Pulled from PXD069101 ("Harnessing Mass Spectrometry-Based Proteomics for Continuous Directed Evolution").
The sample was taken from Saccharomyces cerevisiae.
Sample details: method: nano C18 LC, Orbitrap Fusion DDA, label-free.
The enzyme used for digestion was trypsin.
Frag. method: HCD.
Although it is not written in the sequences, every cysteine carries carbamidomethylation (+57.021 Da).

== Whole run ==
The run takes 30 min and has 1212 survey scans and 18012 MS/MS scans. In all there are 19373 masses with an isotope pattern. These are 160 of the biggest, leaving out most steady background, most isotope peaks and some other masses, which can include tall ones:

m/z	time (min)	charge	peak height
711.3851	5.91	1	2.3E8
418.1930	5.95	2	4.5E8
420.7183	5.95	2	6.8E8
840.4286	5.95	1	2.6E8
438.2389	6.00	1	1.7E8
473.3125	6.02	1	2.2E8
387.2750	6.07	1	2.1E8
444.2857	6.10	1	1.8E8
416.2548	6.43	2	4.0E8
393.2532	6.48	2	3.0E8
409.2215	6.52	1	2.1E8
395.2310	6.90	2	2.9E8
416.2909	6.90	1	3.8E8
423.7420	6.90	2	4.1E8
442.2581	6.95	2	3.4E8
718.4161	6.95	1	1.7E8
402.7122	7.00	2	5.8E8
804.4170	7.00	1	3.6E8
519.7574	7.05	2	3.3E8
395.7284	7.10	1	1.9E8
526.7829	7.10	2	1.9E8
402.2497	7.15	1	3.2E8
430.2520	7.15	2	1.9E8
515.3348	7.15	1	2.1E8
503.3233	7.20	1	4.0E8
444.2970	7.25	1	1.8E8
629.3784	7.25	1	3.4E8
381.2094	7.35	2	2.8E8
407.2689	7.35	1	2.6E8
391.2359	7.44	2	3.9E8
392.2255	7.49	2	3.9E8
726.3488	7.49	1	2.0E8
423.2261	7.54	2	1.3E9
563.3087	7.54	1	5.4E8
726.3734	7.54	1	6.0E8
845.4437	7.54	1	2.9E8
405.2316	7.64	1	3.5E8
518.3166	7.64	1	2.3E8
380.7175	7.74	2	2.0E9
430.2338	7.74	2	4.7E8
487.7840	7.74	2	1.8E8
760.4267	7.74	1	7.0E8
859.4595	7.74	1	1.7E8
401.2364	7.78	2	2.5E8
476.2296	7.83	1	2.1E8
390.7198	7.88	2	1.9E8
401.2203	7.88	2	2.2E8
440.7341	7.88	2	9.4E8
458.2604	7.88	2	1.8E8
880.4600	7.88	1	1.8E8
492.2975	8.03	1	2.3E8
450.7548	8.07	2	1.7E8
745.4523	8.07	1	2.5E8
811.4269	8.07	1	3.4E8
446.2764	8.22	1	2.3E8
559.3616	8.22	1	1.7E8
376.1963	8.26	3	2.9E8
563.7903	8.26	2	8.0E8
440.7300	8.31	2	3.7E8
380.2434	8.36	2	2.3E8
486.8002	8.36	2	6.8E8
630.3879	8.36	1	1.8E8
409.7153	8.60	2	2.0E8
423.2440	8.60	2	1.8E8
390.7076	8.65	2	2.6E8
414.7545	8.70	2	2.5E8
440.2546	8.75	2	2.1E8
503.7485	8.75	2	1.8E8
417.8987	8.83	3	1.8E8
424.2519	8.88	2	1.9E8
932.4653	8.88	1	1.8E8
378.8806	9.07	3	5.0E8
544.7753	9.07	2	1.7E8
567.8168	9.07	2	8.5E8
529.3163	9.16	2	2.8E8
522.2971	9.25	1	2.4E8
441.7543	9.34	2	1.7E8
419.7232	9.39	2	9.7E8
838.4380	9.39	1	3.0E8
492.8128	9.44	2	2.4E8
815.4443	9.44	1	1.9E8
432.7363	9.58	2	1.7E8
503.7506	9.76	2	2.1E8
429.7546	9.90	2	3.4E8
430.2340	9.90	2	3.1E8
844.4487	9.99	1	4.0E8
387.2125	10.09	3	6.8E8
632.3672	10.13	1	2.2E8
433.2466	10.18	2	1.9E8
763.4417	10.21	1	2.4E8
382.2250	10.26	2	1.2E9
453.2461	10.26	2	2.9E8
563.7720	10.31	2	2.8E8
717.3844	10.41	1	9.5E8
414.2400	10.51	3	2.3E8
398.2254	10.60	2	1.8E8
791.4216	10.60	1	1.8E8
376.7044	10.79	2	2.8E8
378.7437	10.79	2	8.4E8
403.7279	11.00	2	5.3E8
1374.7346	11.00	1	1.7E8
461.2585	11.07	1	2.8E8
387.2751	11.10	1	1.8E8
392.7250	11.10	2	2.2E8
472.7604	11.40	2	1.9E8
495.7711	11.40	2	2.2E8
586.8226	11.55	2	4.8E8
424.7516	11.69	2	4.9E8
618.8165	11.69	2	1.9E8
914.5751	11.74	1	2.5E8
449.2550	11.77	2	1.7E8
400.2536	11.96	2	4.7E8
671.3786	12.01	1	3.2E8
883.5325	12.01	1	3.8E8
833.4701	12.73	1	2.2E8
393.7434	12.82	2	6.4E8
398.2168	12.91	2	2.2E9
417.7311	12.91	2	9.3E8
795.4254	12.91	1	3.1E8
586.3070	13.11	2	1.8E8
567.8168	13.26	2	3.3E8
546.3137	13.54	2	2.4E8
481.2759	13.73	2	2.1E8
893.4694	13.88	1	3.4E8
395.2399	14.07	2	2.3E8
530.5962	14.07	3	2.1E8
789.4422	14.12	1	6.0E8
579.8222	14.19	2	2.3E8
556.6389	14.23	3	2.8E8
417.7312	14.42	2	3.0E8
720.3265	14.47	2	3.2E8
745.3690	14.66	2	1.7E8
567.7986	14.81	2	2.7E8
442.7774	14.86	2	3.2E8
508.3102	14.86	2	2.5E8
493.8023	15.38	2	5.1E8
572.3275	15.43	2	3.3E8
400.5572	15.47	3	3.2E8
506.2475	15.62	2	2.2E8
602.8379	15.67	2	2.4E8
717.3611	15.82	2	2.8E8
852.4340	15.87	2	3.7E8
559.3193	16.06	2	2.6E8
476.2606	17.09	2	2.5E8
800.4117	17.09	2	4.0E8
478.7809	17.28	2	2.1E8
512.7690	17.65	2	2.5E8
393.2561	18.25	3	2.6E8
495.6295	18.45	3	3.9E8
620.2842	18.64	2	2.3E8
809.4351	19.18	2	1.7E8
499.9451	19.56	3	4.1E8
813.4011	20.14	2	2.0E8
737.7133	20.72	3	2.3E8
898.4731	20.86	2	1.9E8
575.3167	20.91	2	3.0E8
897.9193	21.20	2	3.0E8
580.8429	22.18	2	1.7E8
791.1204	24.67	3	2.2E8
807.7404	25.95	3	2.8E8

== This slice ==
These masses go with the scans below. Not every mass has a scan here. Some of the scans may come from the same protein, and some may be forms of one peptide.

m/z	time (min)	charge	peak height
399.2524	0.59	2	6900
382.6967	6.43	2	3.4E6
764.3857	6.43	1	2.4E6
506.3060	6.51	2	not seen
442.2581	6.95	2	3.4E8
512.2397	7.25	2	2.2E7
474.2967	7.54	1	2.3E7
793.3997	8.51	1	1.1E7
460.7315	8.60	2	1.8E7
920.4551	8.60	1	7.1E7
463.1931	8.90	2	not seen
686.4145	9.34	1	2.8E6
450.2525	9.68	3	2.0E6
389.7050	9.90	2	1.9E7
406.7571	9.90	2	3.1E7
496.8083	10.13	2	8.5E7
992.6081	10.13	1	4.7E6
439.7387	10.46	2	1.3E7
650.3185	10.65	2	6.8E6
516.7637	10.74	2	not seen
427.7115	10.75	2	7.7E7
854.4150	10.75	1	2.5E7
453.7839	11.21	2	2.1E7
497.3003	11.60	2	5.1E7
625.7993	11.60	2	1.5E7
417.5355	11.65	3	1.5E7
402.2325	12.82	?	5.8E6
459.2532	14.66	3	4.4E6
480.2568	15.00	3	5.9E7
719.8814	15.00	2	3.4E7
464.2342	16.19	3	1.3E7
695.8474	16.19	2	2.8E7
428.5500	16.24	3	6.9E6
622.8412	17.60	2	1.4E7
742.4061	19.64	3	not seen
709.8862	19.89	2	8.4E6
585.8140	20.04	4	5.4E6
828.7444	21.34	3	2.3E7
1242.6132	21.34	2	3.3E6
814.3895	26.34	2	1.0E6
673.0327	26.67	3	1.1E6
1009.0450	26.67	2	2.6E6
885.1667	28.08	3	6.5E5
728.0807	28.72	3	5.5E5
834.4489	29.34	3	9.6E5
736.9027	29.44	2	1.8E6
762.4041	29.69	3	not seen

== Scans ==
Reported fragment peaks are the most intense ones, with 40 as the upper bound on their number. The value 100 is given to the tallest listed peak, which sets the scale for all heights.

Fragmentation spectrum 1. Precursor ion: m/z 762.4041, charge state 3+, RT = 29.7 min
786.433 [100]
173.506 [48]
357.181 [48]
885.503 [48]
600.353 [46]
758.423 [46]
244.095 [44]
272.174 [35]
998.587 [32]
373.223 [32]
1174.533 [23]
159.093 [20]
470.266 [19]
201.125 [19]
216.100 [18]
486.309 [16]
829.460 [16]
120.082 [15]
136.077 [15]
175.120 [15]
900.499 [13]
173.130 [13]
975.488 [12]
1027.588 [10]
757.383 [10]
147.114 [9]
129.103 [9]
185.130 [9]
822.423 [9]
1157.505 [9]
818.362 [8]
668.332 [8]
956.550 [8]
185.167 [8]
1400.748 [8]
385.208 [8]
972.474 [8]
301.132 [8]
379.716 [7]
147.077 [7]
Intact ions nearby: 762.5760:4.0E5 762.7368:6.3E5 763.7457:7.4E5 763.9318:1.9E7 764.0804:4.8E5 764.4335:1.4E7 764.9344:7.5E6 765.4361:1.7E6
Call: NELLSEAQSSDILVWNLTPR, 0.99
From: Sulfate adenylyltransferase (MET3, P08536)
Ion assignments: 159.093 = imm. W, 173.130 = LS-CO internal, 175.120 = y1, 201.125 = LS internal, 216.100 = a2, 244.095 = b2, 272.174 = y2, 301.132 = WN internal, 357.181 = b3, 373.223 = y3, 385.208 = y6-NH3²⁺, 470.266 = b4, 486.309 = y4, 600.353 = y5, 668.332 = b6-H2O, 757.383 = b7, 786.433 = y6, 885.503 = y7, 972.474 = b9, 998.587 = y8, 1157.505 = b11-NH3, 1174.533 = b11

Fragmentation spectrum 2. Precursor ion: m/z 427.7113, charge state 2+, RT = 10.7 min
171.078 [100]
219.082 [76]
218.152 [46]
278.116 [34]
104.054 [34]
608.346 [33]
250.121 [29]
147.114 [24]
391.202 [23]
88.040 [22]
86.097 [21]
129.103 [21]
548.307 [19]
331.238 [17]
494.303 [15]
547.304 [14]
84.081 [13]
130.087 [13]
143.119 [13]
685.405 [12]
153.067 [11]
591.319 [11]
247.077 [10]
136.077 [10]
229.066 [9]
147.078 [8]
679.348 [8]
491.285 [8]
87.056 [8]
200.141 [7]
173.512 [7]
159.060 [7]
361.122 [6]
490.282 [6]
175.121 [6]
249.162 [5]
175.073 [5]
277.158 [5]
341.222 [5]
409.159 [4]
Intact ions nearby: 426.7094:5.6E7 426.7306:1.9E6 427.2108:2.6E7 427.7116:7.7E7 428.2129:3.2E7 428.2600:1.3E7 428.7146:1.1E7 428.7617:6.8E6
Call: DMNYIAK, 0.99
From: Homocitrate synthase, cytosolic isozyme (LYS20, P48570) (or a close relative)
Ion assignments: 84.081 = imm. K-NH3, 86.097 = imm. L/I, 87.056 = imm. N, 88.040 = a1, 104.054 = imm. M, 129.103 = y1-H2O, 130.087 = y1-NH3, 136.077 = imm. Y, 147.114 = y1, 200.141 = y2-H2O, 218.152 = y2, 219.082 = a2, 229.066 = b2-H2O, 247.077 = b2, 249.162 = YI-CO internal, 250.121 = NY-CO internal, 277.158 = YI internal, 278.116 = NY internal, 331.238 = y3, 361.122 = b3, 391.202 = NYI internal, 409.159 = MNY internal, 494.303 = y4, 591.319 = y5-NH3, 608.346 = y5

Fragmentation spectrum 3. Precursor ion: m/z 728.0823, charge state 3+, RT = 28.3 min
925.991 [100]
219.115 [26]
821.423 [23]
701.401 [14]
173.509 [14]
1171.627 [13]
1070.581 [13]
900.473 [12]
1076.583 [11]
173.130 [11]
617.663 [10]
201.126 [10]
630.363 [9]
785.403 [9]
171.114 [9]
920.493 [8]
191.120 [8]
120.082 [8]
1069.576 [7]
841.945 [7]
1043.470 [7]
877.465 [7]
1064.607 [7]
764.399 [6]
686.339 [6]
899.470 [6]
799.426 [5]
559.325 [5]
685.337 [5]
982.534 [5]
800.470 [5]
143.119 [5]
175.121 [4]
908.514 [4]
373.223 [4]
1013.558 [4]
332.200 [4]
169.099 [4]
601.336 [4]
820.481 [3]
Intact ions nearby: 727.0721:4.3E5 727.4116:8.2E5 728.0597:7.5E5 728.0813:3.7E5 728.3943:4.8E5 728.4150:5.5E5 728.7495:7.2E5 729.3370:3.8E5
Call: TVVDTPPVVVVGVVGYVETPR, 0.90
From: Large ribosomal subunit protein uL3 (RPL3, P14126)
Ion assignments: 173.130 = a2, 175.121 = y1, 201.126 = b2, 373.223 = y3, 601.336 = y5, 764.399 = y6, 821.423 = y7, 908.514 = b9, 920.493 = y8, 1076.583 = y10

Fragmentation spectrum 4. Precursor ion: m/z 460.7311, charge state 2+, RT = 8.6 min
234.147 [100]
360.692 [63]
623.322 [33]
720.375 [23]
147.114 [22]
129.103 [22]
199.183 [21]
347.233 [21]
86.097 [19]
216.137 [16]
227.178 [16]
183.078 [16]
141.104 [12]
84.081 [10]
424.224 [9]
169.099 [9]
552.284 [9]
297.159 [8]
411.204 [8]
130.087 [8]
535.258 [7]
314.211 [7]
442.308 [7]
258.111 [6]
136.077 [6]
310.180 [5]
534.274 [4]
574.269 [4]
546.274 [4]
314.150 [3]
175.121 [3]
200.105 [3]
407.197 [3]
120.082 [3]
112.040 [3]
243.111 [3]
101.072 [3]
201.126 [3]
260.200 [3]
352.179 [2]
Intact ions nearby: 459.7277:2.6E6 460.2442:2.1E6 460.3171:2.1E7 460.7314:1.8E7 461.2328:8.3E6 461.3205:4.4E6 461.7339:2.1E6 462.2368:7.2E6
Call: [+42.0106]-SAPAQNYK, 0.99
From: Adenosylhomocysteinase (SAH1, P39954)
Ion assignments: 84.081 = imm. K-NH3, 101.072 = imm. Q, 129.103 = y1-H2O, 130.087 = y1-NH3, 136.077 = imm. Y, 147.114 = y1, 183.078 = b2-H2O, 297.159 = PAQ internal, 310.180 = y2, 314.150 = AQN internal, 352.179 = y6-NH3²⁺, 360.692 = y6²⁺, 407.197 = y3-NH3, 411.204 = PAQN internal, 424.224 = y3, 534.274 = y4-H2O, 535.258 = y4-NH3, 552.284 = y4, 574.269 = PAQNY internal, 623.322 = y5, 720.375 = y6

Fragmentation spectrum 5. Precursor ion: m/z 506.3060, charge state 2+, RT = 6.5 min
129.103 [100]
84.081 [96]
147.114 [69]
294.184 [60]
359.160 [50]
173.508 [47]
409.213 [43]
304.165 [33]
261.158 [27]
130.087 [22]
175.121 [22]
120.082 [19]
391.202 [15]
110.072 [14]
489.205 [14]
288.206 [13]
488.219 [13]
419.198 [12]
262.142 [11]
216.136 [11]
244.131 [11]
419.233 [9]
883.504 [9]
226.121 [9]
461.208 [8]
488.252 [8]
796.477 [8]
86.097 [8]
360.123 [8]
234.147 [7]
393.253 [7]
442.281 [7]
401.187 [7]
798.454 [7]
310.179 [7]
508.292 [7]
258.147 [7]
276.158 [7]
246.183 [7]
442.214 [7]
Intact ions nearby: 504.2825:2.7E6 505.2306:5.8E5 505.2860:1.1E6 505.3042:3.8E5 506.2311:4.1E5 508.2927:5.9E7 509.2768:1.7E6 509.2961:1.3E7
Call: KSATAVAHVK, 0.90
From: Small ribosomal subunit protein uS9A (RPS16A, P0CX51)
Ion assignments: 84.081 = imm. K-NH3, 110.072 = imm. H, 129.103 = y1-H2O, 130.087 = y1-NH3, 147.114 = y1, 216.136 = b2, 246.183 = y2, 796.477 = y8, 883.504 = y9

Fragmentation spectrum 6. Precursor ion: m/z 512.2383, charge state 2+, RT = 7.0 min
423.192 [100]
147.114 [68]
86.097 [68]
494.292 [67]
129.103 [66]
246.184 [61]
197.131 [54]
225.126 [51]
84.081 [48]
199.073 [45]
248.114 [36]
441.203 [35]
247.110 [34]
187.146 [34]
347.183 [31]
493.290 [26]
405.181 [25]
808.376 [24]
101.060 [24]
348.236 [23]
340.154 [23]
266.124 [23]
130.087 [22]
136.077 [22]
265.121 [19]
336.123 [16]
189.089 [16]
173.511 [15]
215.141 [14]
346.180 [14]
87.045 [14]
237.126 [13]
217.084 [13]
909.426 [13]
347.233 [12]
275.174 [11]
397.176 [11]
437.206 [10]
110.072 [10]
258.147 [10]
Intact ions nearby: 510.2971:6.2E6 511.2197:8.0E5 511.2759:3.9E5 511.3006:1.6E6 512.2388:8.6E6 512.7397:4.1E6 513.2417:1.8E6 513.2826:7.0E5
Call: KDCEAICK, 0.60
From: Homocitrate synthase, cytosolic isozyme (LYS20, P48570) (or a close relative), if the peptide is right
Ion assignments: 84.081 = imm. K-NH3, 86.097 = imm. L/I, 129.103 = y1-H2O, 130.087 = y1-NH3, 147.114 = y1

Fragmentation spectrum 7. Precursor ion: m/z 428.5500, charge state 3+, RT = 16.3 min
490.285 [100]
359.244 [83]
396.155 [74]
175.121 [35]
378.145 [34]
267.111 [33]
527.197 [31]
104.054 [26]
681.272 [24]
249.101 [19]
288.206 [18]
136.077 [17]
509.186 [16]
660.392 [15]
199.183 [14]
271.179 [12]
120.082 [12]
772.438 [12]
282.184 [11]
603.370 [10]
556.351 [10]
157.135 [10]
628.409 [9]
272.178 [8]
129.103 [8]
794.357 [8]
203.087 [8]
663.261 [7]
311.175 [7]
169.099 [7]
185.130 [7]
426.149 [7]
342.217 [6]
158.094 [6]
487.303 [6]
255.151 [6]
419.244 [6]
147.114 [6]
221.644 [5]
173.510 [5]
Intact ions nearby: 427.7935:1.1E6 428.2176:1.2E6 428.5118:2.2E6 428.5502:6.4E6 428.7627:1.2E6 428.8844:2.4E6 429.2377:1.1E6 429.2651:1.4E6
Call: EHEMPGLMAIR, 0.99
From: Adenosylhomocysteinase (SAH1, P39954)
Ion assignments: 104.054 = imm. M, 157.135 = AI-CO internal, 158.094 = y1-NH3, 175.121 = y1, 185.130 = AI internal, 203.087 = MA internal, 249.101 = b2-H2O, 267.111 = b2, 271.179 = y2-NH3, 288.206 = y2, 342.217 = y3-NH3, 359.244 = y3, 378.145 = b3-H2O, 396.155 = b3, 490.285 = y4, 509.186 = b4-H2O, 527.197 = b4, 603.370 = y5, 660.392 = y6, 663.261 = b6-H2O, 681.272 = b6, 794.357 = b7

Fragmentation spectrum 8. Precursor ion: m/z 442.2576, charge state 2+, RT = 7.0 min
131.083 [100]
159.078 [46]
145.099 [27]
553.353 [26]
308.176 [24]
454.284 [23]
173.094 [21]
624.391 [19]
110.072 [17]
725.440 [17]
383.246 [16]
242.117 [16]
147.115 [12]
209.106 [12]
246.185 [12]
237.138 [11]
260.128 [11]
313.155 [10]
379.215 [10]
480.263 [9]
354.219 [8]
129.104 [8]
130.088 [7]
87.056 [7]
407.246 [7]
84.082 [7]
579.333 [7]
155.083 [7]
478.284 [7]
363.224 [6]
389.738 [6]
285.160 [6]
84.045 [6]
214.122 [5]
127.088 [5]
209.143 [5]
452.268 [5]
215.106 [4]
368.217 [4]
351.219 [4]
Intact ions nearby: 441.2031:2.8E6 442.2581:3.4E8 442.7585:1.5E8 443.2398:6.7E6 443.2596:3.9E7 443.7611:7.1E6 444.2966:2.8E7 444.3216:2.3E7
Call: SATAVAHVK, 0.99
From: Small ribosomal subunit protein uS9A (RPS16A, P0CX51)
Ion assignments: 84.082 = imm. K-NH3, 110.072 = imm. H, 129.104 = y1-H2O, 130.088 = y1-NH3, 131.083 = a2, 145.099 = AT-CO internal, 147.115 = y1, 155.083 = AT-H2O internal, 159.078 = b2, 173.094 = AT internal, 209.106 = AH internal, 209.143 = HV-CO internal, 237.138 = HV internal, 242.117 = b3-H2O, 246.185 = y2, 260.128 = b3, 308.176 = VAH internal, 313.155 = b4-H2O, 354.219 = y7-H2O²⁺, 363.224 = y7²⁺, 379.215 = AVAH internal, 383.246 = y3, 389.738 = y8-H2O²⁺, 407.246 = VAHV internal, 454.284 = y4, 553.353 = y5, 624.391 = y6, 725.440 = y7

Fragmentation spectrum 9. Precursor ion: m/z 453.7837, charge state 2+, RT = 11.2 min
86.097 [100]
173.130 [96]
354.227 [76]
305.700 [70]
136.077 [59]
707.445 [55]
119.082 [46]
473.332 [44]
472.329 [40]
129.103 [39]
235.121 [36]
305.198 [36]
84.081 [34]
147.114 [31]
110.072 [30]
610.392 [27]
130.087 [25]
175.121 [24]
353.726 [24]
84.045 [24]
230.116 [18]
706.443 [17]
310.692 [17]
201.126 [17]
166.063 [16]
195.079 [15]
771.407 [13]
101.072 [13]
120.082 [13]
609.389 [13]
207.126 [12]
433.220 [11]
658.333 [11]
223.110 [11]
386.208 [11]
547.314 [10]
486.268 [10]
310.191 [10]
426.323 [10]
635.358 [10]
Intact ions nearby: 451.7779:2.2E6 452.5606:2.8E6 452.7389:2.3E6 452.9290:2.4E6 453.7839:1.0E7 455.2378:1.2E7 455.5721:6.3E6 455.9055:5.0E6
Call: SLPHAILR, 0.95
From: Actin (ACT1, P60010)
Ion assignments: 86.097 = imm. L/I, 110.072 = imm. H, 173.130 = a2, 175.121 = y1, 201.126 = b2, 305.198 = y5²⁺, 353.726 = y6²⁺, 472.329 = y4, 609.389 = y5, 706.443 = y6

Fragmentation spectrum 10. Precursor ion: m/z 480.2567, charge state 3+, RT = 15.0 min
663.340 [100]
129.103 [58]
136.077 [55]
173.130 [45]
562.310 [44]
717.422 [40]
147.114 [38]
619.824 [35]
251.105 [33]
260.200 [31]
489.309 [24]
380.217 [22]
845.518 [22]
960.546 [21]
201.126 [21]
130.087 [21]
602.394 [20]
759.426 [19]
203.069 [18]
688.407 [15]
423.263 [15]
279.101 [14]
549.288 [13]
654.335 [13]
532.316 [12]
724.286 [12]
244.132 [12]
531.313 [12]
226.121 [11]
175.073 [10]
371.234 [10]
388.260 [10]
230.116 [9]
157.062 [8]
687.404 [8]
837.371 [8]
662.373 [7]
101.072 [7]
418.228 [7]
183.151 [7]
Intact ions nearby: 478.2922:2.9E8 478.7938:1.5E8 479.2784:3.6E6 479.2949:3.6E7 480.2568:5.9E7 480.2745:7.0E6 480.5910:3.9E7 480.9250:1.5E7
Call: LSDYDKDLTQLK, 0.99
From: Homoserine dehydrogenase (HOM6, P31116)
Ion assignments: 101.072 = imm. Q, 129.103 = y1-H2O, 130.087 = y1-NH3, 136.077 = imm. Y, 147.114 = y1, 173.130 = a2, 175.073 = SD-CO internal, 201.126 = b2, 203.069 = SD internal, 230.116 = TQ internal, 244.132 = DK internal, 251.105 = DY-CO internal, 260.200 = y2, 279.101 = DY internal, 371.234 = y3-NH3, 388.260 = y3, 423.263 = y7²⁺, 489.309 = y4, 562.310 = y9²⁺, 602.394 = y5, 619.824 = y10²⁺, 654.335 = y11-H2O²⁺, 663.340 = y11²⁺, 717.422 = y6, 837.371 = b7, 845.518 = y7, 960.546 = y8

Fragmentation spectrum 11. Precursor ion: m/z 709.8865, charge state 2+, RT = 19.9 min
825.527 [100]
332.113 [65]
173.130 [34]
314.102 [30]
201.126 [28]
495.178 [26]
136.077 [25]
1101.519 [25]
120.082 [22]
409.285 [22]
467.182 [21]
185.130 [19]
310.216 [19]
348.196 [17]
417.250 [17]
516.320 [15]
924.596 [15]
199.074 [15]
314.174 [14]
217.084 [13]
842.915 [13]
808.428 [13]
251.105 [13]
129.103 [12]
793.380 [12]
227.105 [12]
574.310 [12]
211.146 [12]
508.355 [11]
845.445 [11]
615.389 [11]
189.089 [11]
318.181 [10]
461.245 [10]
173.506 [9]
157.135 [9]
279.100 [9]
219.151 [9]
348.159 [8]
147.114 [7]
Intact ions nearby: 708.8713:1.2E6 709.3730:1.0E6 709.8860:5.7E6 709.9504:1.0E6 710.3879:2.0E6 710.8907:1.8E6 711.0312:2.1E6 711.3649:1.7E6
Call: DTDYVPIVVVGNK, 0.99
From: Ras-like protein 2 (RAS2, P01120)
Ion assignments: 129.103 = y1-H2O, 136.077 = imm. Y, 147.114 = y1, 189.089 = a2, 199.074 = b2-H2O, 211.146 = PI internal, 217.084 = b2, 251.105 = DY-CO internal, 279.100 = DY internal, 310.216 = VPI internal, 314.102 = b3-H2O, 318.181 = y3, 332.113 = b3, 409.285 = VPIV internal, 417.250 = y4, 467.182 = a4, 495.178 = b4, 508.355 = PIVVV internal, 516.320 = y5, 615.389 = y6, 825.527 = y8, 924.596 = y9

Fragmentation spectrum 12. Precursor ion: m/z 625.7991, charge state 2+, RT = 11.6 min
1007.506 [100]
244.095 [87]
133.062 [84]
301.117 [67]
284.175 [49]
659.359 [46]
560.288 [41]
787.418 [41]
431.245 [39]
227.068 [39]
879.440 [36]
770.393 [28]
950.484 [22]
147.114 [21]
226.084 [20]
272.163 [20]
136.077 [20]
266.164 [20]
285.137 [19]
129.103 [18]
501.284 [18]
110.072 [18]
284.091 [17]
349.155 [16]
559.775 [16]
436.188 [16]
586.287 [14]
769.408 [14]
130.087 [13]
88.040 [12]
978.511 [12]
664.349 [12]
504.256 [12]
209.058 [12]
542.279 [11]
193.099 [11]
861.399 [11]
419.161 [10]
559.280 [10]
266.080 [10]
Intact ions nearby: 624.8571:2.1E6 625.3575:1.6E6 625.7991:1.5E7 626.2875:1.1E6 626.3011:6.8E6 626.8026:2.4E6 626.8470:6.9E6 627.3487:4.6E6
Call: DQGYQVEFHK, 0.99
From: D-3-phosphoglycerate dehydrogenase 2 (SER33, P40510)
Ion assignments: 88.040 = a1, 110.072 = imm. H, 129.103 = y1-H2O, 130.087 = y1-NH3, 136.077 = imm. Y, 147.114 = y1, 226.084 = b2-H2O, 227.068 = b2-NH3, 244.095 = b2, 266.164 = y2-H2O, 284.091 = b3-NH3, 284.175 = y2, 285.137 = FH internal, 301.117 = b3, 349.155 = QGY internal, 431.245 = y3, 504.256 = y8²⁺, 542.279 = y4-H2O, 559.280 = y9-H2O²⁺, 559.775 = y9-NH3²⁺, 560.288 = y4, 659.359 = y5, 769.408 = y6-H2O, 770.393 = y6-NH3, 787.418 = y6, 950.484 = y7, 1007.506 = y8

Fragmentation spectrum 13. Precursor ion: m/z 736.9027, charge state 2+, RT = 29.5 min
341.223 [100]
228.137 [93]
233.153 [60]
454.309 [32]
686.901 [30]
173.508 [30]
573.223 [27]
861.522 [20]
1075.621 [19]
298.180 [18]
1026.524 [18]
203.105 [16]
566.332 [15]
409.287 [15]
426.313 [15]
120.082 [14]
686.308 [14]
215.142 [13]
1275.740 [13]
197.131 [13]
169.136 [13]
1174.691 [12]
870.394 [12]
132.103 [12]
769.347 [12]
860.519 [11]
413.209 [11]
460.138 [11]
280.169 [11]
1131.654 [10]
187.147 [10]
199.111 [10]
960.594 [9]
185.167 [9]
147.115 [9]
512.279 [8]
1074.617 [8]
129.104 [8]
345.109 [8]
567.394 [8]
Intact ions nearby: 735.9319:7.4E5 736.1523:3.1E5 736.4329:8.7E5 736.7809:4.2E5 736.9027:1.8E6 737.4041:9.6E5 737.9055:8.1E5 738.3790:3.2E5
Call: LNLILDDGGDLTTL, 0.99
From: Adenosylhomocysteinase (SAH1, P39954)
Ion assignments: 132.103 = y1, 203.105 = TT internal, 215.142 = y2-H2O, 228.137 = b2, 233.153 = y2, 341.223 = b3, 345.109 = DDGG internal, 426.313 = a4, 454.309 = b4, 567.394 = b5, 1026.524 = b10

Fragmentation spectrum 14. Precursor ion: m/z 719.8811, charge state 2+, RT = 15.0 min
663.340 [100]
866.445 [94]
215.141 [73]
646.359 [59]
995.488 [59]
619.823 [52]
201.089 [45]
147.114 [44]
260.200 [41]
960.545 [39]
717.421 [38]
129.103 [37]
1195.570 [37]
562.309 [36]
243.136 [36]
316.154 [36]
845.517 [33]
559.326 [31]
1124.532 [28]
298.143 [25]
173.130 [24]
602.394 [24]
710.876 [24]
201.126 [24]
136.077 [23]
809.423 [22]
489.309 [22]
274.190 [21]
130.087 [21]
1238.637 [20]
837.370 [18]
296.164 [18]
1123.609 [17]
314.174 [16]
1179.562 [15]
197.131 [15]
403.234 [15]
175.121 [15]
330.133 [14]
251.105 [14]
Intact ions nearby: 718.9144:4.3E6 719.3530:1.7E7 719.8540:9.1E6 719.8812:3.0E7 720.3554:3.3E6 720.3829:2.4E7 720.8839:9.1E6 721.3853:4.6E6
The same neutral mass as scan 10, in a different charge state and at about the same time. The peaks in common include that scan's y4, y5, y6, y7, y8, y9²⁺, y10²⁺ and y11²⁺.
Call: LSDYDKDLTQLK, 0.99
From: Homoserine dehydrogenase (HOM6, P31116)
Ion assignments: 129.103 = y1-H2O, 130.087 = y1-NH3, 136.077 = imm. Y, 147.114 = y1, 173.130 = a2, 197.131 = LT-H2O internal, 201.126 = b2, 215.141 = LT internal, 260.200 = y2, 298.143 = b3-H2O, 316.154 = b3, 489.309 = y4, 562.309 = y9²⁺, 602.394 = y5, 619.823 = y10²⁺, 663.340 = y11²⁺, 710.876 = prec-H2O²⁺, 717.421 = y6, 837.370 = b7, 845.517 = y7, 960.545 = y8, 1123.609 = y9, 1179.562 = b10, 1238.637 = y10

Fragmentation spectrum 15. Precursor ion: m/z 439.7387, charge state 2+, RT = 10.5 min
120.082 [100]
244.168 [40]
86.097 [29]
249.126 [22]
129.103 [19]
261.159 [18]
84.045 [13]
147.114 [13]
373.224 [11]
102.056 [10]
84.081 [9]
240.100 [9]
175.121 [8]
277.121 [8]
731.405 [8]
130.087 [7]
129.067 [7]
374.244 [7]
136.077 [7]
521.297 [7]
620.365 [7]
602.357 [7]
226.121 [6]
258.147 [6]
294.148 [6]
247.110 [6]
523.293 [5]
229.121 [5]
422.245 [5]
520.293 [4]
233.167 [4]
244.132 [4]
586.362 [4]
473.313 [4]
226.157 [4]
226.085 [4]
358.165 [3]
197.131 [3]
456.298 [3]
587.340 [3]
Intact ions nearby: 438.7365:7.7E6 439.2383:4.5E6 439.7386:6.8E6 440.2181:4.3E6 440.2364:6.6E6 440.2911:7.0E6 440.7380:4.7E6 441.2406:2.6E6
Call: FEEVINK, 0.99
From: F-actin-capping protein subunit alpha (CAP1, P28495)
Ion assignments: 84.045 = imm. E-H2O, 84.081 = imm. K-NH3, 86.097 = imm. L/I, 102.056 = imm. E, 120.082 = imm. F, 129.103 = y1-H2O, 130.087 = y1-NH3, 147.114 = y1, 229.121 = EV internal, 244.132 = y2-NH3, 249.126 = a2, 261.159 = y2, 277.121 = b2, 358.165 = EEV internal, 374.244 = y3, 473.313 = y4, 602.357 = y5, 731.405 = y6

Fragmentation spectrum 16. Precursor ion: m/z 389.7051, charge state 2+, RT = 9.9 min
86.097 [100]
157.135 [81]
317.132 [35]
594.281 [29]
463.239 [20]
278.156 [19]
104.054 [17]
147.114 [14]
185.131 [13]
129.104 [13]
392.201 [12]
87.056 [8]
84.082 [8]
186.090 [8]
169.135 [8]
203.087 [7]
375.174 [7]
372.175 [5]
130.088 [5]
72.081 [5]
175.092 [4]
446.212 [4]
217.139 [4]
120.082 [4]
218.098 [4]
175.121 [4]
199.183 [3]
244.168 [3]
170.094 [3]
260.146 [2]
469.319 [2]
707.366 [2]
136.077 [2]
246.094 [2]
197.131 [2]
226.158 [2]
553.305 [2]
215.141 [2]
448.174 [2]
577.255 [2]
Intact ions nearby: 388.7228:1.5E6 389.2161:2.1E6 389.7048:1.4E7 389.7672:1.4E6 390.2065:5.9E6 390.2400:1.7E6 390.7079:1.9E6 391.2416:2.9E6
Call: ALMANMK, 0.99
From: Translation machinery-associated protein 7 (TMA7, Q3E764)
Ion assignments: 84.082 = imm. K-NH3, 86.097 = imm. L/I, 87.056 = imm. N, 104.054 = imm. M, 129.104 = y1-H2O, 130.088 = y1-NH3, 147.114 = y1, 157.135 = a2, 175.092 = MA-CO internal, 185.131 = b2, 186.090 = AN internal, 203.087 = MA internal, 218.098 = NM-CO internal, 246.094 = NM internal, 260.146 = y2-H2O, 278.156 = y2, 317.132 = MAN internal, 375.174 = y3-NH3, 392.201 = y3, 446.212 = y4-NH3, 448.174 = MANM internal, 463.239 = y4, 577.255 = y5-NH3, 594.281 = y5, 707.366 = y6

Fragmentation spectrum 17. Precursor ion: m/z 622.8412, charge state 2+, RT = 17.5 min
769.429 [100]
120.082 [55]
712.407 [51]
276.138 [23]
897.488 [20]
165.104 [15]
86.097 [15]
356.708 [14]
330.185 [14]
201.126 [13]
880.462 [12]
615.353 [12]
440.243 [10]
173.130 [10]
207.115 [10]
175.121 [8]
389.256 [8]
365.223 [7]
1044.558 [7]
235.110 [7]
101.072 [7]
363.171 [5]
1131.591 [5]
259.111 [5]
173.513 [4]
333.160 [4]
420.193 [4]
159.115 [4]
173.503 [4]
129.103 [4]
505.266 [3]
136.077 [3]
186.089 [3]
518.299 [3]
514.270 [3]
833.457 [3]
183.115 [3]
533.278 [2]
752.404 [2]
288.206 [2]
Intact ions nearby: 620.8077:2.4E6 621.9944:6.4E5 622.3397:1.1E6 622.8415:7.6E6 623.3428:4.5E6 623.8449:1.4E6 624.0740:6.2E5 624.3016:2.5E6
Call: LSFQGPPETLR, 0.99
From: Eukaryotic translation initiation factor 3 subunit C (NIP1, P32497)
Ion assignments: 86.097 = imm. L/I, 101.072 = imm. Q, 120.082 = imm. F, 173.130 = a2, 175.121 = y1, 183.115 = b2-H2O, 186.089 = QG internal, 201.126 = b2, 207.115 = SF-CO internal, 235.110 = SF internal, 276.138 = FQ internal, 288.206 = y2, 330.185 = b3-H2O, 333.160 = FQG internal, 356.708 = y6²⁺, 363.171 = SFQ internal, 389.256 = y3, 420.193 = SFQG internal, 440.243 = y8-H2O²⁺, 514.270 = y9-NH3²⁺, 518.299 = y4, 533.278 = b5, 615.353 = y5, 712.407 = y6, 752.404 = y7-NH3, 769.429 = y7, 880.462 = y8-NH3, 897.488 = y8, 1044.558 = y9, 1131.591 = y10

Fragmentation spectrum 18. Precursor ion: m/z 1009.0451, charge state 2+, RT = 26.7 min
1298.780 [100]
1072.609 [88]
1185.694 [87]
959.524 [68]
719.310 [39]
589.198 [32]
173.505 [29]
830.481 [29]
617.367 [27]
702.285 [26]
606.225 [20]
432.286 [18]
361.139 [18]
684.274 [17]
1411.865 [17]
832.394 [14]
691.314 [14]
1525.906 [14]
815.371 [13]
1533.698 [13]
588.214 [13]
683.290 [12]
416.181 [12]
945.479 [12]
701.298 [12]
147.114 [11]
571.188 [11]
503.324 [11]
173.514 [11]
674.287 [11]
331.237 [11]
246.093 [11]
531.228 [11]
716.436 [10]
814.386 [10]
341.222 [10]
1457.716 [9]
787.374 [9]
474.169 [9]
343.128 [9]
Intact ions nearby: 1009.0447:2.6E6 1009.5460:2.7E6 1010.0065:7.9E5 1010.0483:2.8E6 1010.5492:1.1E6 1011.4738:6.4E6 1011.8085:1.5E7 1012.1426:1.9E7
Call: STGDMNILLLENVNATAIK, 0.99
From: D-3-phosphoglycerate dehydrogenase 2 (SER33, P40510)
Ion assignments: 147.114 = y1, 246.093 = MN internal, 331.237 = y3, 341.222 = NIL internal, 343.128 = b4-H2O, 361.139 = b4, 432.286 = y4, 474.169 = b5-H2O, 503.324 = y5, 588.214 = b6-H2O, 589.198 = b6-NH3, 606.225 = b6, 617.367 = y6, 691.314 = a7, 701.298 = b7-H2O, 702.285 = b7-NH3, 716.436 = y7, 719.310 = b7, 814.386 = b8-H2O, 815.371 = b8-NH3, 830.481 = y8, 832.394 = b8, 945.479 = b9, 959.524 = y9, 1072.609 = y10, 1185.694 = y11, 1298.780 = y12, 1411.865 = y13, 1525.906 = y14

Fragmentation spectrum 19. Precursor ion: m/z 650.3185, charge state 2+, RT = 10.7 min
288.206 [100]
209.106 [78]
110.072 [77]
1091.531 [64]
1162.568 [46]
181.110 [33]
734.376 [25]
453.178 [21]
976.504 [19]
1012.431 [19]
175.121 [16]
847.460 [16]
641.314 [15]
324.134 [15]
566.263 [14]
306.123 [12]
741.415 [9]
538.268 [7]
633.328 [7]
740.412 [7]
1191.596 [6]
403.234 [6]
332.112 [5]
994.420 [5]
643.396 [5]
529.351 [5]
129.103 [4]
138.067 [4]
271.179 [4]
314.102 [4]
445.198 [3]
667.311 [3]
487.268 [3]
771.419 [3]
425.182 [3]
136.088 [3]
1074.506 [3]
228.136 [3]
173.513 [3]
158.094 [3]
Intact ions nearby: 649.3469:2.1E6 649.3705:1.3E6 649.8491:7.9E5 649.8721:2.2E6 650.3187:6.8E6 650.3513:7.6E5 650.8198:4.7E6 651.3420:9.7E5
Call: HADEITTEDLR, 0.99
From: S-adenosylmethionine synthase 1 (SAM1, P10659)
Ion assignments: 110.072 = imm. H, 158.094 = y1-NH3, 175.121 = y1, 181.110 = a2, 209.106 = b2, 271.179 = y2-NH3, 288.206 = y2, 306.123 = b3-H2O, 324.134 = b3, 403.234 = y3, 425.182 = a4, 453.178 = b4, 538.268 = a5, 566.263 = b5, 633.328 = y5, 641.314 = prec-H2O²⁺, 667.311 = b6, 734.376 = y6, 847.460 = y7, 976.504 = y8, 994.420 = b9-H2O, 1012.431 = b9, 1074.506 = y9-NH3, 1091.531 = y9, 1162.568 = y10

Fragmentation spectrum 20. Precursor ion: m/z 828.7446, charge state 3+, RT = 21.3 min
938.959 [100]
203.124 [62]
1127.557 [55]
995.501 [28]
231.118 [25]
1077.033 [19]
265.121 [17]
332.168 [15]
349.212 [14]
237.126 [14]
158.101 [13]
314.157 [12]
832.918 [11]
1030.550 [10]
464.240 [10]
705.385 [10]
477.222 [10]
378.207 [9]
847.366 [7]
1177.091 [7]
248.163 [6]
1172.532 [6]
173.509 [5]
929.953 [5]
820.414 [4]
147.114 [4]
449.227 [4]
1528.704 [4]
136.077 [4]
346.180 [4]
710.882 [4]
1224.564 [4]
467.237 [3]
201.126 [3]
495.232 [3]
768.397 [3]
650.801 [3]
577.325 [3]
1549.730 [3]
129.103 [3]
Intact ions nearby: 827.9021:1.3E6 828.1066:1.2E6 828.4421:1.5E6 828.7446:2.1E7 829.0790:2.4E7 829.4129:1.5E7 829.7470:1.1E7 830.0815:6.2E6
Call: MVTYLPDEDRYAPIDQIDTTK, 0.99
From: Sulfate adenylyltransferase (MET3, P08536)
Ion assignments: 129.103 = y1-H2O, 136.077 = imm. Y, 147.114 = y1, 201.126 = VT internal, 203.124 = a2, 231.118 = b2, 237.126 = TY-CO internal, 248.163 = y2, 265.121 = TY internal, 314.157 = b3-H2O, 332.168 = b3, 349.212 = y3, 378.207 = TYL internal, 464.240 = y4, 467.237 = a4, 477.222 = b4-H2O, 495.232 = b4, 577.325 = y5, 705.385 = y6, 710.882 = y12²⁺, 768.397 = y13²⁺, 820.414 = y7, 832.918 = b14²⁺, 929.953 = y16-H2O²⁺, 938.959 = y16²⁺, 995.501 = y17²⁺, 1030.550 = y9, 1077.033 = y18²⁺, 1127.557 = y19²⁺, 1177.091 = y20²⁺

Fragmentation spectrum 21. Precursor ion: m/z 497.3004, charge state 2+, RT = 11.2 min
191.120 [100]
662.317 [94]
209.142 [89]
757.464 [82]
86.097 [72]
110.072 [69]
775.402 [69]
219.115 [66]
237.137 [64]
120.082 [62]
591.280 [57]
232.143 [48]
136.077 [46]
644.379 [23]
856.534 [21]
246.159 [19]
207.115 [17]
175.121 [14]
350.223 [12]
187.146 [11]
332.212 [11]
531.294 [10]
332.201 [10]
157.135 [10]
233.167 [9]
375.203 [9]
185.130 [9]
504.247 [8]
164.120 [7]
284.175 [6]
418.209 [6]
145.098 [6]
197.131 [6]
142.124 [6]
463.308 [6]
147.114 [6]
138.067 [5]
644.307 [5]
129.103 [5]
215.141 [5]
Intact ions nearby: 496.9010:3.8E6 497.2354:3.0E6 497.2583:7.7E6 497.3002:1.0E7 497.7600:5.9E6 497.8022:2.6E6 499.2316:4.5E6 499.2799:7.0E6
Call: HVILLAN[+0.9840]GR, 0.98
From: Adenosylhomocysteinase (SAH1, P39954)
Ion assignments: 86.097 = imm. L/I, 110.072 = imm. H, 157.135 = LA-CO internal, 175.121 = y1, 185.130 = LA internal, 209.142 = a2, 232.143 = y2, 237.137 = b2, 332.212 = b3-H2O, 350.223 = b3, 418.209 = y4, 463.308 = b4, 531.294 = y5, 644.379 = y6, 757.464 = y7, 856.534 = y8

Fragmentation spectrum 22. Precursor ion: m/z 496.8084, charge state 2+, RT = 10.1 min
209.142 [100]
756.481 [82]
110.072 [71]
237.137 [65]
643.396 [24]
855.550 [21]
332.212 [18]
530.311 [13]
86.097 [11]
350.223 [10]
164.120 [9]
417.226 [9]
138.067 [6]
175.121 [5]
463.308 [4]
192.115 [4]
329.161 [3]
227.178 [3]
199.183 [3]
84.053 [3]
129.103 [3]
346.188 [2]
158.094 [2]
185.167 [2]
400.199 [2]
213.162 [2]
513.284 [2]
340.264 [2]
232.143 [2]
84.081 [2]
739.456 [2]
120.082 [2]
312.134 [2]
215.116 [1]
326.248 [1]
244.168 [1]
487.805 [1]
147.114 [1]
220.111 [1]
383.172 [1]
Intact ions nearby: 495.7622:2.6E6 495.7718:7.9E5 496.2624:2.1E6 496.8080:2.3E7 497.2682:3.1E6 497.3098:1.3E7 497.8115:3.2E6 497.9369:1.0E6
Relative to scan 21, the neutral mass is about 0.98 Da lighter. Shared peaks include scan 21's b2, b3, b4, y1 and y2. Moved by the same mass: scan 21's y4 to 417.226, y5 to 530.311, y6 to 643.396, y7 to 756.481, y8 to 855.550.
Call: HVILLANGR, 0.99
From: Adenosylhomocysteinase (SAH1, P39954)
Ion assignments: 86.097 = imm. L/I, 110.072 = imm. H, 158.094 = y1-NH3, 175.121 = y1, 185.167 = VI-CO internal, 199.183 = IL-CO internal, 209.142 = a2, 213.162 = VI internal, 215.116 = y2-NH3, 227.178 = IL internal, 232.143 = y2, 237.137 = b2, 326.248 = VIL internal, 329.161 = y3-NH3, 332.212 = b3-H2O, 340.264 = ILL internal, 346.188 = y3, 350.223 = b3, 400.199 = y4-NH3, 417.226 = y4, 463.308 = b4, 487.805 = prec-H2O²⁺, 513.284 = y5-NH3, 530.311 = y5, 643.396 = y6, 739.456 = y7-NH3, 756.481 = y7, 855.550 = y8

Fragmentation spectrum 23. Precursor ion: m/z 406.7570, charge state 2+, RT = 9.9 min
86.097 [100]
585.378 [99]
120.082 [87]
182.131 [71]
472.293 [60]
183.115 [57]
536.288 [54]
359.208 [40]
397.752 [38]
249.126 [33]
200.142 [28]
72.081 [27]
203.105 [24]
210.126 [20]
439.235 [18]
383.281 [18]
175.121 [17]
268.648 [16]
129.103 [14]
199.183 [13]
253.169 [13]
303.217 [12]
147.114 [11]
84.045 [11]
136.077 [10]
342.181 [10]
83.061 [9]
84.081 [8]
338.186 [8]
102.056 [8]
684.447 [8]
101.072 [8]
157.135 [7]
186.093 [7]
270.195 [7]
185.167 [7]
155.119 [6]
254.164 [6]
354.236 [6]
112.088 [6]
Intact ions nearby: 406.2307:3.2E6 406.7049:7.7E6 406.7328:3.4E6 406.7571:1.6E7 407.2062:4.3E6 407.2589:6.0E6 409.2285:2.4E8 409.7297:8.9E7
Call: QVLIRPS, 0.50 or QVLLRPS, 0.50
From: Small ribosomal subunit protein uS8A (RPS22A, P0C0W1) (or a close relative)
Ion assignments (best match): 72.081 = imm. V, 84.045 = imm. Q-NH3, 86.097 = imm. L/I, 101.072 = a1, 112.088 = imm. R-NH3, 200.142 = a2, 203.105 = y2, 210.126 = b2-H2O, 254.164 = RP internal, 270.195 = IR internal, 342.181 = y3-NH3, 354.236 = b6²⁺, 359.208 = y3, 383.281 = LIR internal, 397.752 = prec-H2O²⁺, 472.293 = y4, 585.378 = y5, 684.447 = y6

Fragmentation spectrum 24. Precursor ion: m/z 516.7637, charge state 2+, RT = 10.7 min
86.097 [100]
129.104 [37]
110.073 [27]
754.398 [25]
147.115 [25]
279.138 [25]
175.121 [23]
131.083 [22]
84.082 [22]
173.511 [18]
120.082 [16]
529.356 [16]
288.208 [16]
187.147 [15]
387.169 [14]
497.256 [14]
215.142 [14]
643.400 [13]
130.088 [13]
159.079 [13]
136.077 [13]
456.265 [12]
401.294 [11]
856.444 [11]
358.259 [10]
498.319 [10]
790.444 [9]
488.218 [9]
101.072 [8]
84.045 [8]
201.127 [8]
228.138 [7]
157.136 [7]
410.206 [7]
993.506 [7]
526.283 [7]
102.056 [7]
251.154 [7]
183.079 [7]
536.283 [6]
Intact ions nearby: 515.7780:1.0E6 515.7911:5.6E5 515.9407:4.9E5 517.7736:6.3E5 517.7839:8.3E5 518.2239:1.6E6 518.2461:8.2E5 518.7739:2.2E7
Call: TNDFVPPSR, 0.90
From: Branchpoint-bridging protein (MSL5, Q12186)
Ion assignments: 120.082 = imm. F, 175.121 = y1, 456.265 = y4

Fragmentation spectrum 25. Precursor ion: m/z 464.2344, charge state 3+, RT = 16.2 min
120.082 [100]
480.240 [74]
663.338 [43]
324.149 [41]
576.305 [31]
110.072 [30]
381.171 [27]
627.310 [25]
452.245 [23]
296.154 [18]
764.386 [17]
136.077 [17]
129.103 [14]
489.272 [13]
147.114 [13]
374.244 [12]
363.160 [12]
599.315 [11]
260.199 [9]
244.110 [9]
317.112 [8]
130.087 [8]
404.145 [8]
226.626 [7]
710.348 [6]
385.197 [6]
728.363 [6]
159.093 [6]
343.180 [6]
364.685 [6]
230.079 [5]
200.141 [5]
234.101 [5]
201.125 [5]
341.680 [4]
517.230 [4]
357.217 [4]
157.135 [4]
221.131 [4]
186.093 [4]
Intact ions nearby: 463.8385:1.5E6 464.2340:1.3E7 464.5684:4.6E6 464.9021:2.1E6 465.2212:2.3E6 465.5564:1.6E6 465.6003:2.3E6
Call: HWGVFTSSDNLK, 0.99
From: Glucan 1,3-beta-glucosidase (BGL2, P15703)
Ion assignments: 110.072 = imm. H, 120.082 = imm. F, 129.103 = y1-H2O, 130.087 = y1-NH3, 147.114 = y1, 159.093 = imm. W, 230.079 = DN internal, 244.110 = WG internal, 260.199 = y2, 296.154 = a2, 317.112 = SDN internal, 324.149 = b2, 343.180 = WGV internal, 357.217 = y3-NH3, 363.160 = b3-H2O, 364.685 = b6²⁺, 374.244 = y3, 381.171 = b3, 404.145 = SSDN internal, 452.245 = a4, 480.240 = b4, 489.272 = y4, 576.305 = y5, 599.315 = a5, 627.310 = b5, 663.338 = y6, 710.348 = b6-H2O, 728.363 = b6, 764.386 = y7

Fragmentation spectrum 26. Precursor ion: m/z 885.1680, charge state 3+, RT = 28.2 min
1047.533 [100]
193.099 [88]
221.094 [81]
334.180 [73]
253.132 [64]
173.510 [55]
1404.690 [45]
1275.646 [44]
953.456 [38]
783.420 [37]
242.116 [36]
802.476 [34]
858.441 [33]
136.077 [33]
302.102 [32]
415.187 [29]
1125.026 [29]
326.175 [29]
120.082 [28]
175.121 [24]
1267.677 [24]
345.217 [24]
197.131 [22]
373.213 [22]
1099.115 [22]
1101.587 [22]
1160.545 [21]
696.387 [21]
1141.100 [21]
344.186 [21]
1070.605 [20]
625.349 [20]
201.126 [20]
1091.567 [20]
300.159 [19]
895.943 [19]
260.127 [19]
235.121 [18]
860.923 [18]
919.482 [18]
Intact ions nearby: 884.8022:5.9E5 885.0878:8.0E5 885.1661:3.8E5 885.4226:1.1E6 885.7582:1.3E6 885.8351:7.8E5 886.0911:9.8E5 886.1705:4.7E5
Call: LTELGPNFYAPVILSHVPSTAIVSK, 0.60
From: Succinate-semialdehyde dehydrogenase [NADP(+)] (UGA2, P38067), if the peptide is right
Ion assignments: 120.082 = imm. F, 136.077 = imm. Y, 197.131 = b2-H2O, 326.175 = b3-H2O, 344.186 = b3, 802.476 = y8, 1070.605 = y20²⁺, 1099.115 = y21²⁺

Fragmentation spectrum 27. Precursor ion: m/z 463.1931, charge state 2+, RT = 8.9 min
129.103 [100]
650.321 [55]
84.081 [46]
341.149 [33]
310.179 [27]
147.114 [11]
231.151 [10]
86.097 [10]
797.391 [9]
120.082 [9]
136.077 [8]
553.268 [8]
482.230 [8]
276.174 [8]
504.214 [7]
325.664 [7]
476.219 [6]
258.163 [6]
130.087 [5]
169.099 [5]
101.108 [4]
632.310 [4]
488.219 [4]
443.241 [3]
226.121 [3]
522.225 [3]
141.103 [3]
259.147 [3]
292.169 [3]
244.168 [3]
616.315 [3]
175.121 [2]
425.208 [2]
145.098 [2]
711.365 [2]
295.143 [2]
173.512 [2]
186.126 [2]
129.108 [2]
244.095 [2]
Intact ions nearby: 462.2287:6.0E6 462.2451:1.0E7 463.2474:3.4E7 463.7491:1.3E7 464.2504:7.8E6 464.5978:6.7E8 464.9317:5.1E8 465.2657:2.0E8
Call: no reliable match

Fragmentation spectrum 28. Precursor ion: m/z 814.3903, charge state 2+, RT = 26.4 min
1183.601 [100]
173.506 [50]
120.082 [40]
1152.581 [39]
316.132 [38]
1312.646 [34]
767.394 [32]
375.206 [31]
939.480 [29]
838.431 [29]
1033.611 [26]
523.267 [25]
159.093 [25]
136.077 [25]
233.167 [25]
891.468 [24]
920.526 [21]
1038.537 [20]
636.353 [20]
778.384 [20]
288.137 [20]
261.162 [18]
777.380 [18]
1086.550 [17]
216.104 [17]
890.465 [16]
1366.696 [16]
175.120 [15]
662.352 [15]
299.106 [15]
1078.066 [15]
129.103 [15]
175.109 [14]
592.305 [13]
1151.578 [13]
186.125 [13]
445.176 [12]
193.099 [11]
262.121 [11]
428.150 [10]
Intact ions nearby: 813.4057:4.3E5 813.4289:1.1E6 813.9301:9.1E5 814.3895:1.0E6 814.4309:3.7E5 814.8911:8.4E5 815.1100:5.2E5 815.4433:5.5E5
Call: WEEPFTAMIYANR, 0.99
From: Phosphatidyl-N-methylethanolamine N-methyltransferase (OPI3, P05375)
Ion assignments: 120.082 = imm. F, 136.077 = imm. Y, 159.093 = imm. W, 175.120 = y1, 288.137 = a2, 316.132 = b2, 445.176 = b3, 523.267 = y4, 592.305 = y10²⁺, 636.353 = y5, 767.394 = y6, 838.431 = y7, 939.480 = y8, 1086.550 = y9, 1183.601 = y10, 1312.646 = y11

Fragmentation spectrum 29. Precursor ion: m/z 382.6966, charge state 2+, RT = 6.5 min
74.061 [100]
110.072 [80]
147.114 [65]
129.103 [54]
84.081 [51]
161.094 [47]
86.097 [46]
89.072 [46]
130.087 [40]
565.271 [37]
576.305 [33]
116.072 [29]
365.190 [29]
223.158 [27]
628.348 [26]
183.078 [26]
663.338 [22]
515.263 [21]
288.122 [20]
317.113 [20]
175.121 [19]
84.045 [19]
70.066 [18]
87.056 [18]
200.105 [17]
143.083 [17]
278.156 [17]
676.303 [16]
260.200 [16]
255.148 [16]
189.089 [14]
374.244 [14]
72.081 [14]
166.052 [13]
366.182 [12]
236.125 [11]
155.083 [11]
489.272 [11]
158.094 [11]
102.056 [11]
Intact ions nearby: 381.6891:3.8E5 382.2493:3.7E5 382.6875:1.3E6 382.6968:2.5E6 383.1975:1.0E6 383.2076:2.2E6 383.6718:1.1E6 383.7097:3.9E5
Against scan 25, the neutral mass is about 626.30 Da lighter. Shared peaks include that scan's y1, y2, y3, y4, y5 and y6.
Call: TSSDNLK, 0.99
From: Glucan 1,3-beta-glucosidase (BGL2, P15703)
Ion assignments: 74.061 = a1, 84.081 = imm. K-NH3, 86.097 = imm. L/I, 87.056 = imm. N, 129.103 = y1-H2O, 130.087 = y1-NH3, 147.114 = y1, 161.094 = a2, 189.089 = b2, 260.200 = y2, 317.113 = SDN internal, 374.244 = y3, 489.272 = y4, 576.305 = y5, 663.338 = y6

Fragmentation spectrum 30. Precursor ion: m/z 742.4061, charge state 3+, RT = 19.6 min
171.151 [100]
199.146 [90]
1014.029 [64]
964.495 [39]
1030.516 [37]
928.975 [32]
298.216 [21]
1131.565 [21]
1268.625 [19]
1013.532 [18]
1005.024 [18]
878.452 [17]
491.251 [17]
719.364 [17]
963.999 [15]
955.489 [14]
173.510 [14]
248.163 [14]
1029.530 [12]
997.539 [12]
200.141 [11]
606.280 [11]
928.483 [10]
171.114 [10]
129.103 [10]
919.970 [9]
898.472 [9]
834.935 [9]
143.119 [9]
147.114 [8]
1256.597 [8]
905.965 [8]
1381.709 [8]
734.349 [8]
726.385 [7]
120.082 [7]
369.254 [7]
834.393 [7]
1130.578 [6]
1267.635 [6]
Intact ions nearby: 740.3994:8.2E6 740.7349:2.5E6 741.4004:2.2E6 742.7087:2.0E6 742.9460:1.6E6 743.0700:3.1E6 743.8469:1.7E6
Call: none found

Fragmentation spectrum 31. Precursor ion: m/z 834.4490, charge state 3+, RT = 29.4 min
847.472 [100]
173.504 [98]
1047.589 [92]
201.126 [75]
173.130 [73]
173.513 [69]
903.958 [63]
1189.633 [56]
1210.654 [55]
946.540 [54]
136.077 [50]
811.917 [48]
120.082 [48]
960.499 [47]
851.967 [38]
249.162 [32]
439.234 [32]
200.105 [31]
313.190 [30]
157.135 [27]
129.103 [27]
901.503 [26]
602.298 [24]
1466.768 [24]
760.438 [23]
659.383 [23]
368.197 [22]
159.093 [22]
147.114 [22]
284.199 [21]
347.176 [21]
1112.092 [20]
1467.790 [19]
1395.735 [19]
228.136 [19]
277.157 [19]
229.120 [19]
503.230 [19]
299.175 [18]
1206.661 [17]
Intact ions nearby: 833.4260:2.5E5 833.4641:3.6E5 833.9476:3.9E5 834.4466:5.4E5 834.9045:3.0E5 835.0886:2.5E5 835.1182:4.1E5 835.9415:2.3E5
Call: GLIAAGVIPSPFEYADIVTTTTHK, 0.60
From: Serine hydroxymethyltransferase, cytosolic (SHM2, P37291), if the peptide is right
Ion assignments: 120.082 = imm. F, 129.103 = y1-H2O, 136.077 = imm. Y, 147.114 = y1, 200.105 = AAG internal, 228.136 = AGV internal, 284.199 = b3, 299.175 = AAGV internal, 313.190 = IAAG internal, 368.197 = y3-NH3, 811.917 = y14²⁺, 903.958 = y16²⁺, 960.499 = y17²⁺

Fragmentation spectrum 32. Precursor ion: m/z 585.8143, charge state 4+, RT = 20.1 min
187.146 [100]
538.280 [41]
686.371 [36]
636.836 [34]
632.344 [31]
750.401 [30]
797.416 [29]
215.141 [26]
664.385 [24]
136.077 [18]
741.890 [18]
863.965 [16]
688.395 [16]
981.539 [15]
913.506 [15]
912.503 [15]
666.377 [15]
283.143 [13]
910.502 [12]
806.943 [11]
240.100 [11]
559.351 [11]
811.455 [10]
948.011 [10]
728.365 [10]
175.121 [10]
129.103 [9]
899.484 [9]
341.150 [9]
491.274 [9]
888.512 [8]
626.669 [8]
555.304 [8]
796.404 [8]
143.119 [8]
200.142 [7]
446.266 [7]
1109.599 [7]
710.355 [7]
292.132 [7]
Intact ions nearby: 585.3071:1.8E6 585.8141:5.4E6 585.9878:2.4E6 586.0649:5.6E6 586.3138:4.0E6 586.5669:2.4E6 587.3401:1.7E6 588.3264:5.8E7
Call: TLSGSPANLQVYQAIMKPHER, 0.99
From: Serine hydroxymethyltransferase, cytosolic (SHM2, P37291)
Ion assignments: 136.077 = imm. Y, 175.121 = y1, 187.146 = a2, 215.141 = b2, 283.143 = PAN internal, 292.132 = YQ internal, 491.274 = y8²⁺, 538.280 = y4, 555.304 = y9²⁺, 632.344 = y16³⁺, 636.836 = y10²⁺, 666.377 = y5, 686.371 = y11²⁺, 710.355 = b8-H2O, 728.365 = b8, 741.890 = y12-NH3²⁺, 750.401 = y12²⁺, 797.416 = y6, 806.943 = y13²⁺, 863.965 = y14²⁺, 899.484 = y15²⁺, 910.502 = y7, 948.011 = y16²⁺, 981.539 = y8, 1109.599 = y9

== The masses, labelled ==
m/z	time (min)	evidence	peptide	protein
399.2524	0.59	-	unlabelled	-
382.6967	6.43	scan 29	TSSDNLK	BGL2
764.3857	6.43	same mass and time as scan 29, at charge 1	TSSDNLK	BGL2
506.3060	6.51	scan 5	KSATAVAHVK	RPS16A
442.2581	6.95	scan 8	SATAVAHVK	RPS16A
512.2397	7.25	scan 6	KDCEAICK (uncertain)	LYS20 (or a close relative), if the peptide is right
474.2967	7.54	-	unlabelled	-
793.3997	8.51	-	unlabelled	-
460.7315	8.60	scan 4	[+42.0106]-SAPAQNYK	SAH1
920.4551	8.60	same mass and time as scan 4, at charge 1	[+42.0106]-SAPAQNYK	SAH1
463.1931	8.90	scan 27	unlabelled	-
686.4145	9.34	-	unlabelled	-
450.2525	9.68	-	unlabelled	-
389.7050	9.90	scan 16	ALMANMK	TMA7
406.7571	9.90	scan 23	QVLIRPS (I or L uncertain)	RPS22A (or a close relative)
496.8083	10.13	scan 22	HVILLANGR	SAH1
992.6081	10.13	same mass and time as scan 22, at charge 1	HVILLANGR	SAH1
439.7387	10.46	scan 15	FEEVINK	CAP1
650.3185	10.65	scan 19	HADEITTEDLR	SAM1
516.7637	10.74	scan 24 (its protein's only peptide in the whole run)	TNDFVPPSR	MSL5 (rests on one peptide)
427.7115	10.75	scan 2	DMNYIAK	LYS20 (or a close relative)
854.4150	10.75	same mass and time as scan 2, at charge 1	DMNYIAK	LYS20 (or a close relative)
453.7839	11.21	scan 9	SLPHAILR	ACT1
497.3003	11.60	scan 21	HVILLAN[+0.9840]GR	SAH1
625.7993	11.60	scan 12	DQGYQVEFHK	SER33
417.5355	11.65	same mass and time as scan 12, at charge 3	DQGYQVEFHK	SER33
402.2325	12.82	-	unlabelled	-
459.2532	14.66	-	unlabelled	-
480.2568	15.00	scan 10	LSDYDKDLTQLK	HOM6
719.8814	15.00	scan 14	LSDYDKDLTQLK	HOM6
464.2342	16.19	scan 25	HWGVFTSSDNLK	BGL2
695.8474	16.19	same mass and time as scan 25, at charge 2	HWGVFTSSDNLK	BGL2
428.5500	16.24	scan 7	EHEMPGLMAIR	SAH1
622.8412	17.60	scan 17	LSFQGPPETLR	NIP1
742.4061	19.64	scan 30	unlabelled	-
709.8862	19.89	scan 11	DTDYVPIVVVGNK	RAS2
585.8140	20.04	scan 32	TLSGSPANLQVYQAIMKPHER	SHM2
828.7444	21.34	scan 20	MVTYLPDEDRYAPIDQIDTTK	MET3
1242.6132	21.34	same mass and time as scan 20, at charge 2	MVTYLPDEDRYAPIDQIDTTK	MET3
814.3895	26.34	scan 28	WEEPFTAMIYANR	OPI3
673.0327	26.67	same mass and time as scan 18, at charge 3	STGDMNILLLENVNATAIK	SER33
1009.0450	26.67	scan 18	STGDMNILLLENVNATAIK	SER33
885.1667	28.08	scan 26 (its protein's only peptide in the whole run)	LTELGPNFYAPVILSHVPSTAIVSK (uncertain)	UGA2, if the peptide is right (rests on one peptide)
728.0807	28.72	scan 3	TVVDTPPVVVVGVVGYVETPR	RPL3
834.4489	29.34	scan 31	GLIAAGVIPSPFEYADIVTTTTHK (uncertain)	SHM2, if the peptide is right
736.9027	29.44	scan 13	LNLILDDGGDLTTL	SAH1
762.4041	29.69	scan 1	NELLSEAQSSDILVWNLTPR	MET3

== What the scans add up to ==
- Scans 1 and 20: 2 peptides of Sulfate adenylyltransferase (MET3, P08536). These scans cover residues 21-40 and 330-350 of its 511 residues.
- Scans 4, 7, 13, 21 and 22: 4 peptides of Adenosylhomocysteinase (SAH1, P39954). These scans cover residues 2-9, 27-37, 128-141 and 338-346 of its 449 residues.
- Scans 5 and 8: 2 peptides of Small ribosomal subunit protein uS9A (RPS16A, P0CX51). These scans cover residues 14-23 of its 143 residues.
- Scans 12 and 18: 2 peptides of D-3-phosphoglycerate dehydrogenase 2 (SER33, P40510). These scans cover residues 55-73 and 77-86 of its 469 residues.
- Scans 25 and 29: 2 peptides of Glucan 1,3-beta-glucosidase (BGL2, P15703). These scans cover residues 294-305 of its 313 residues.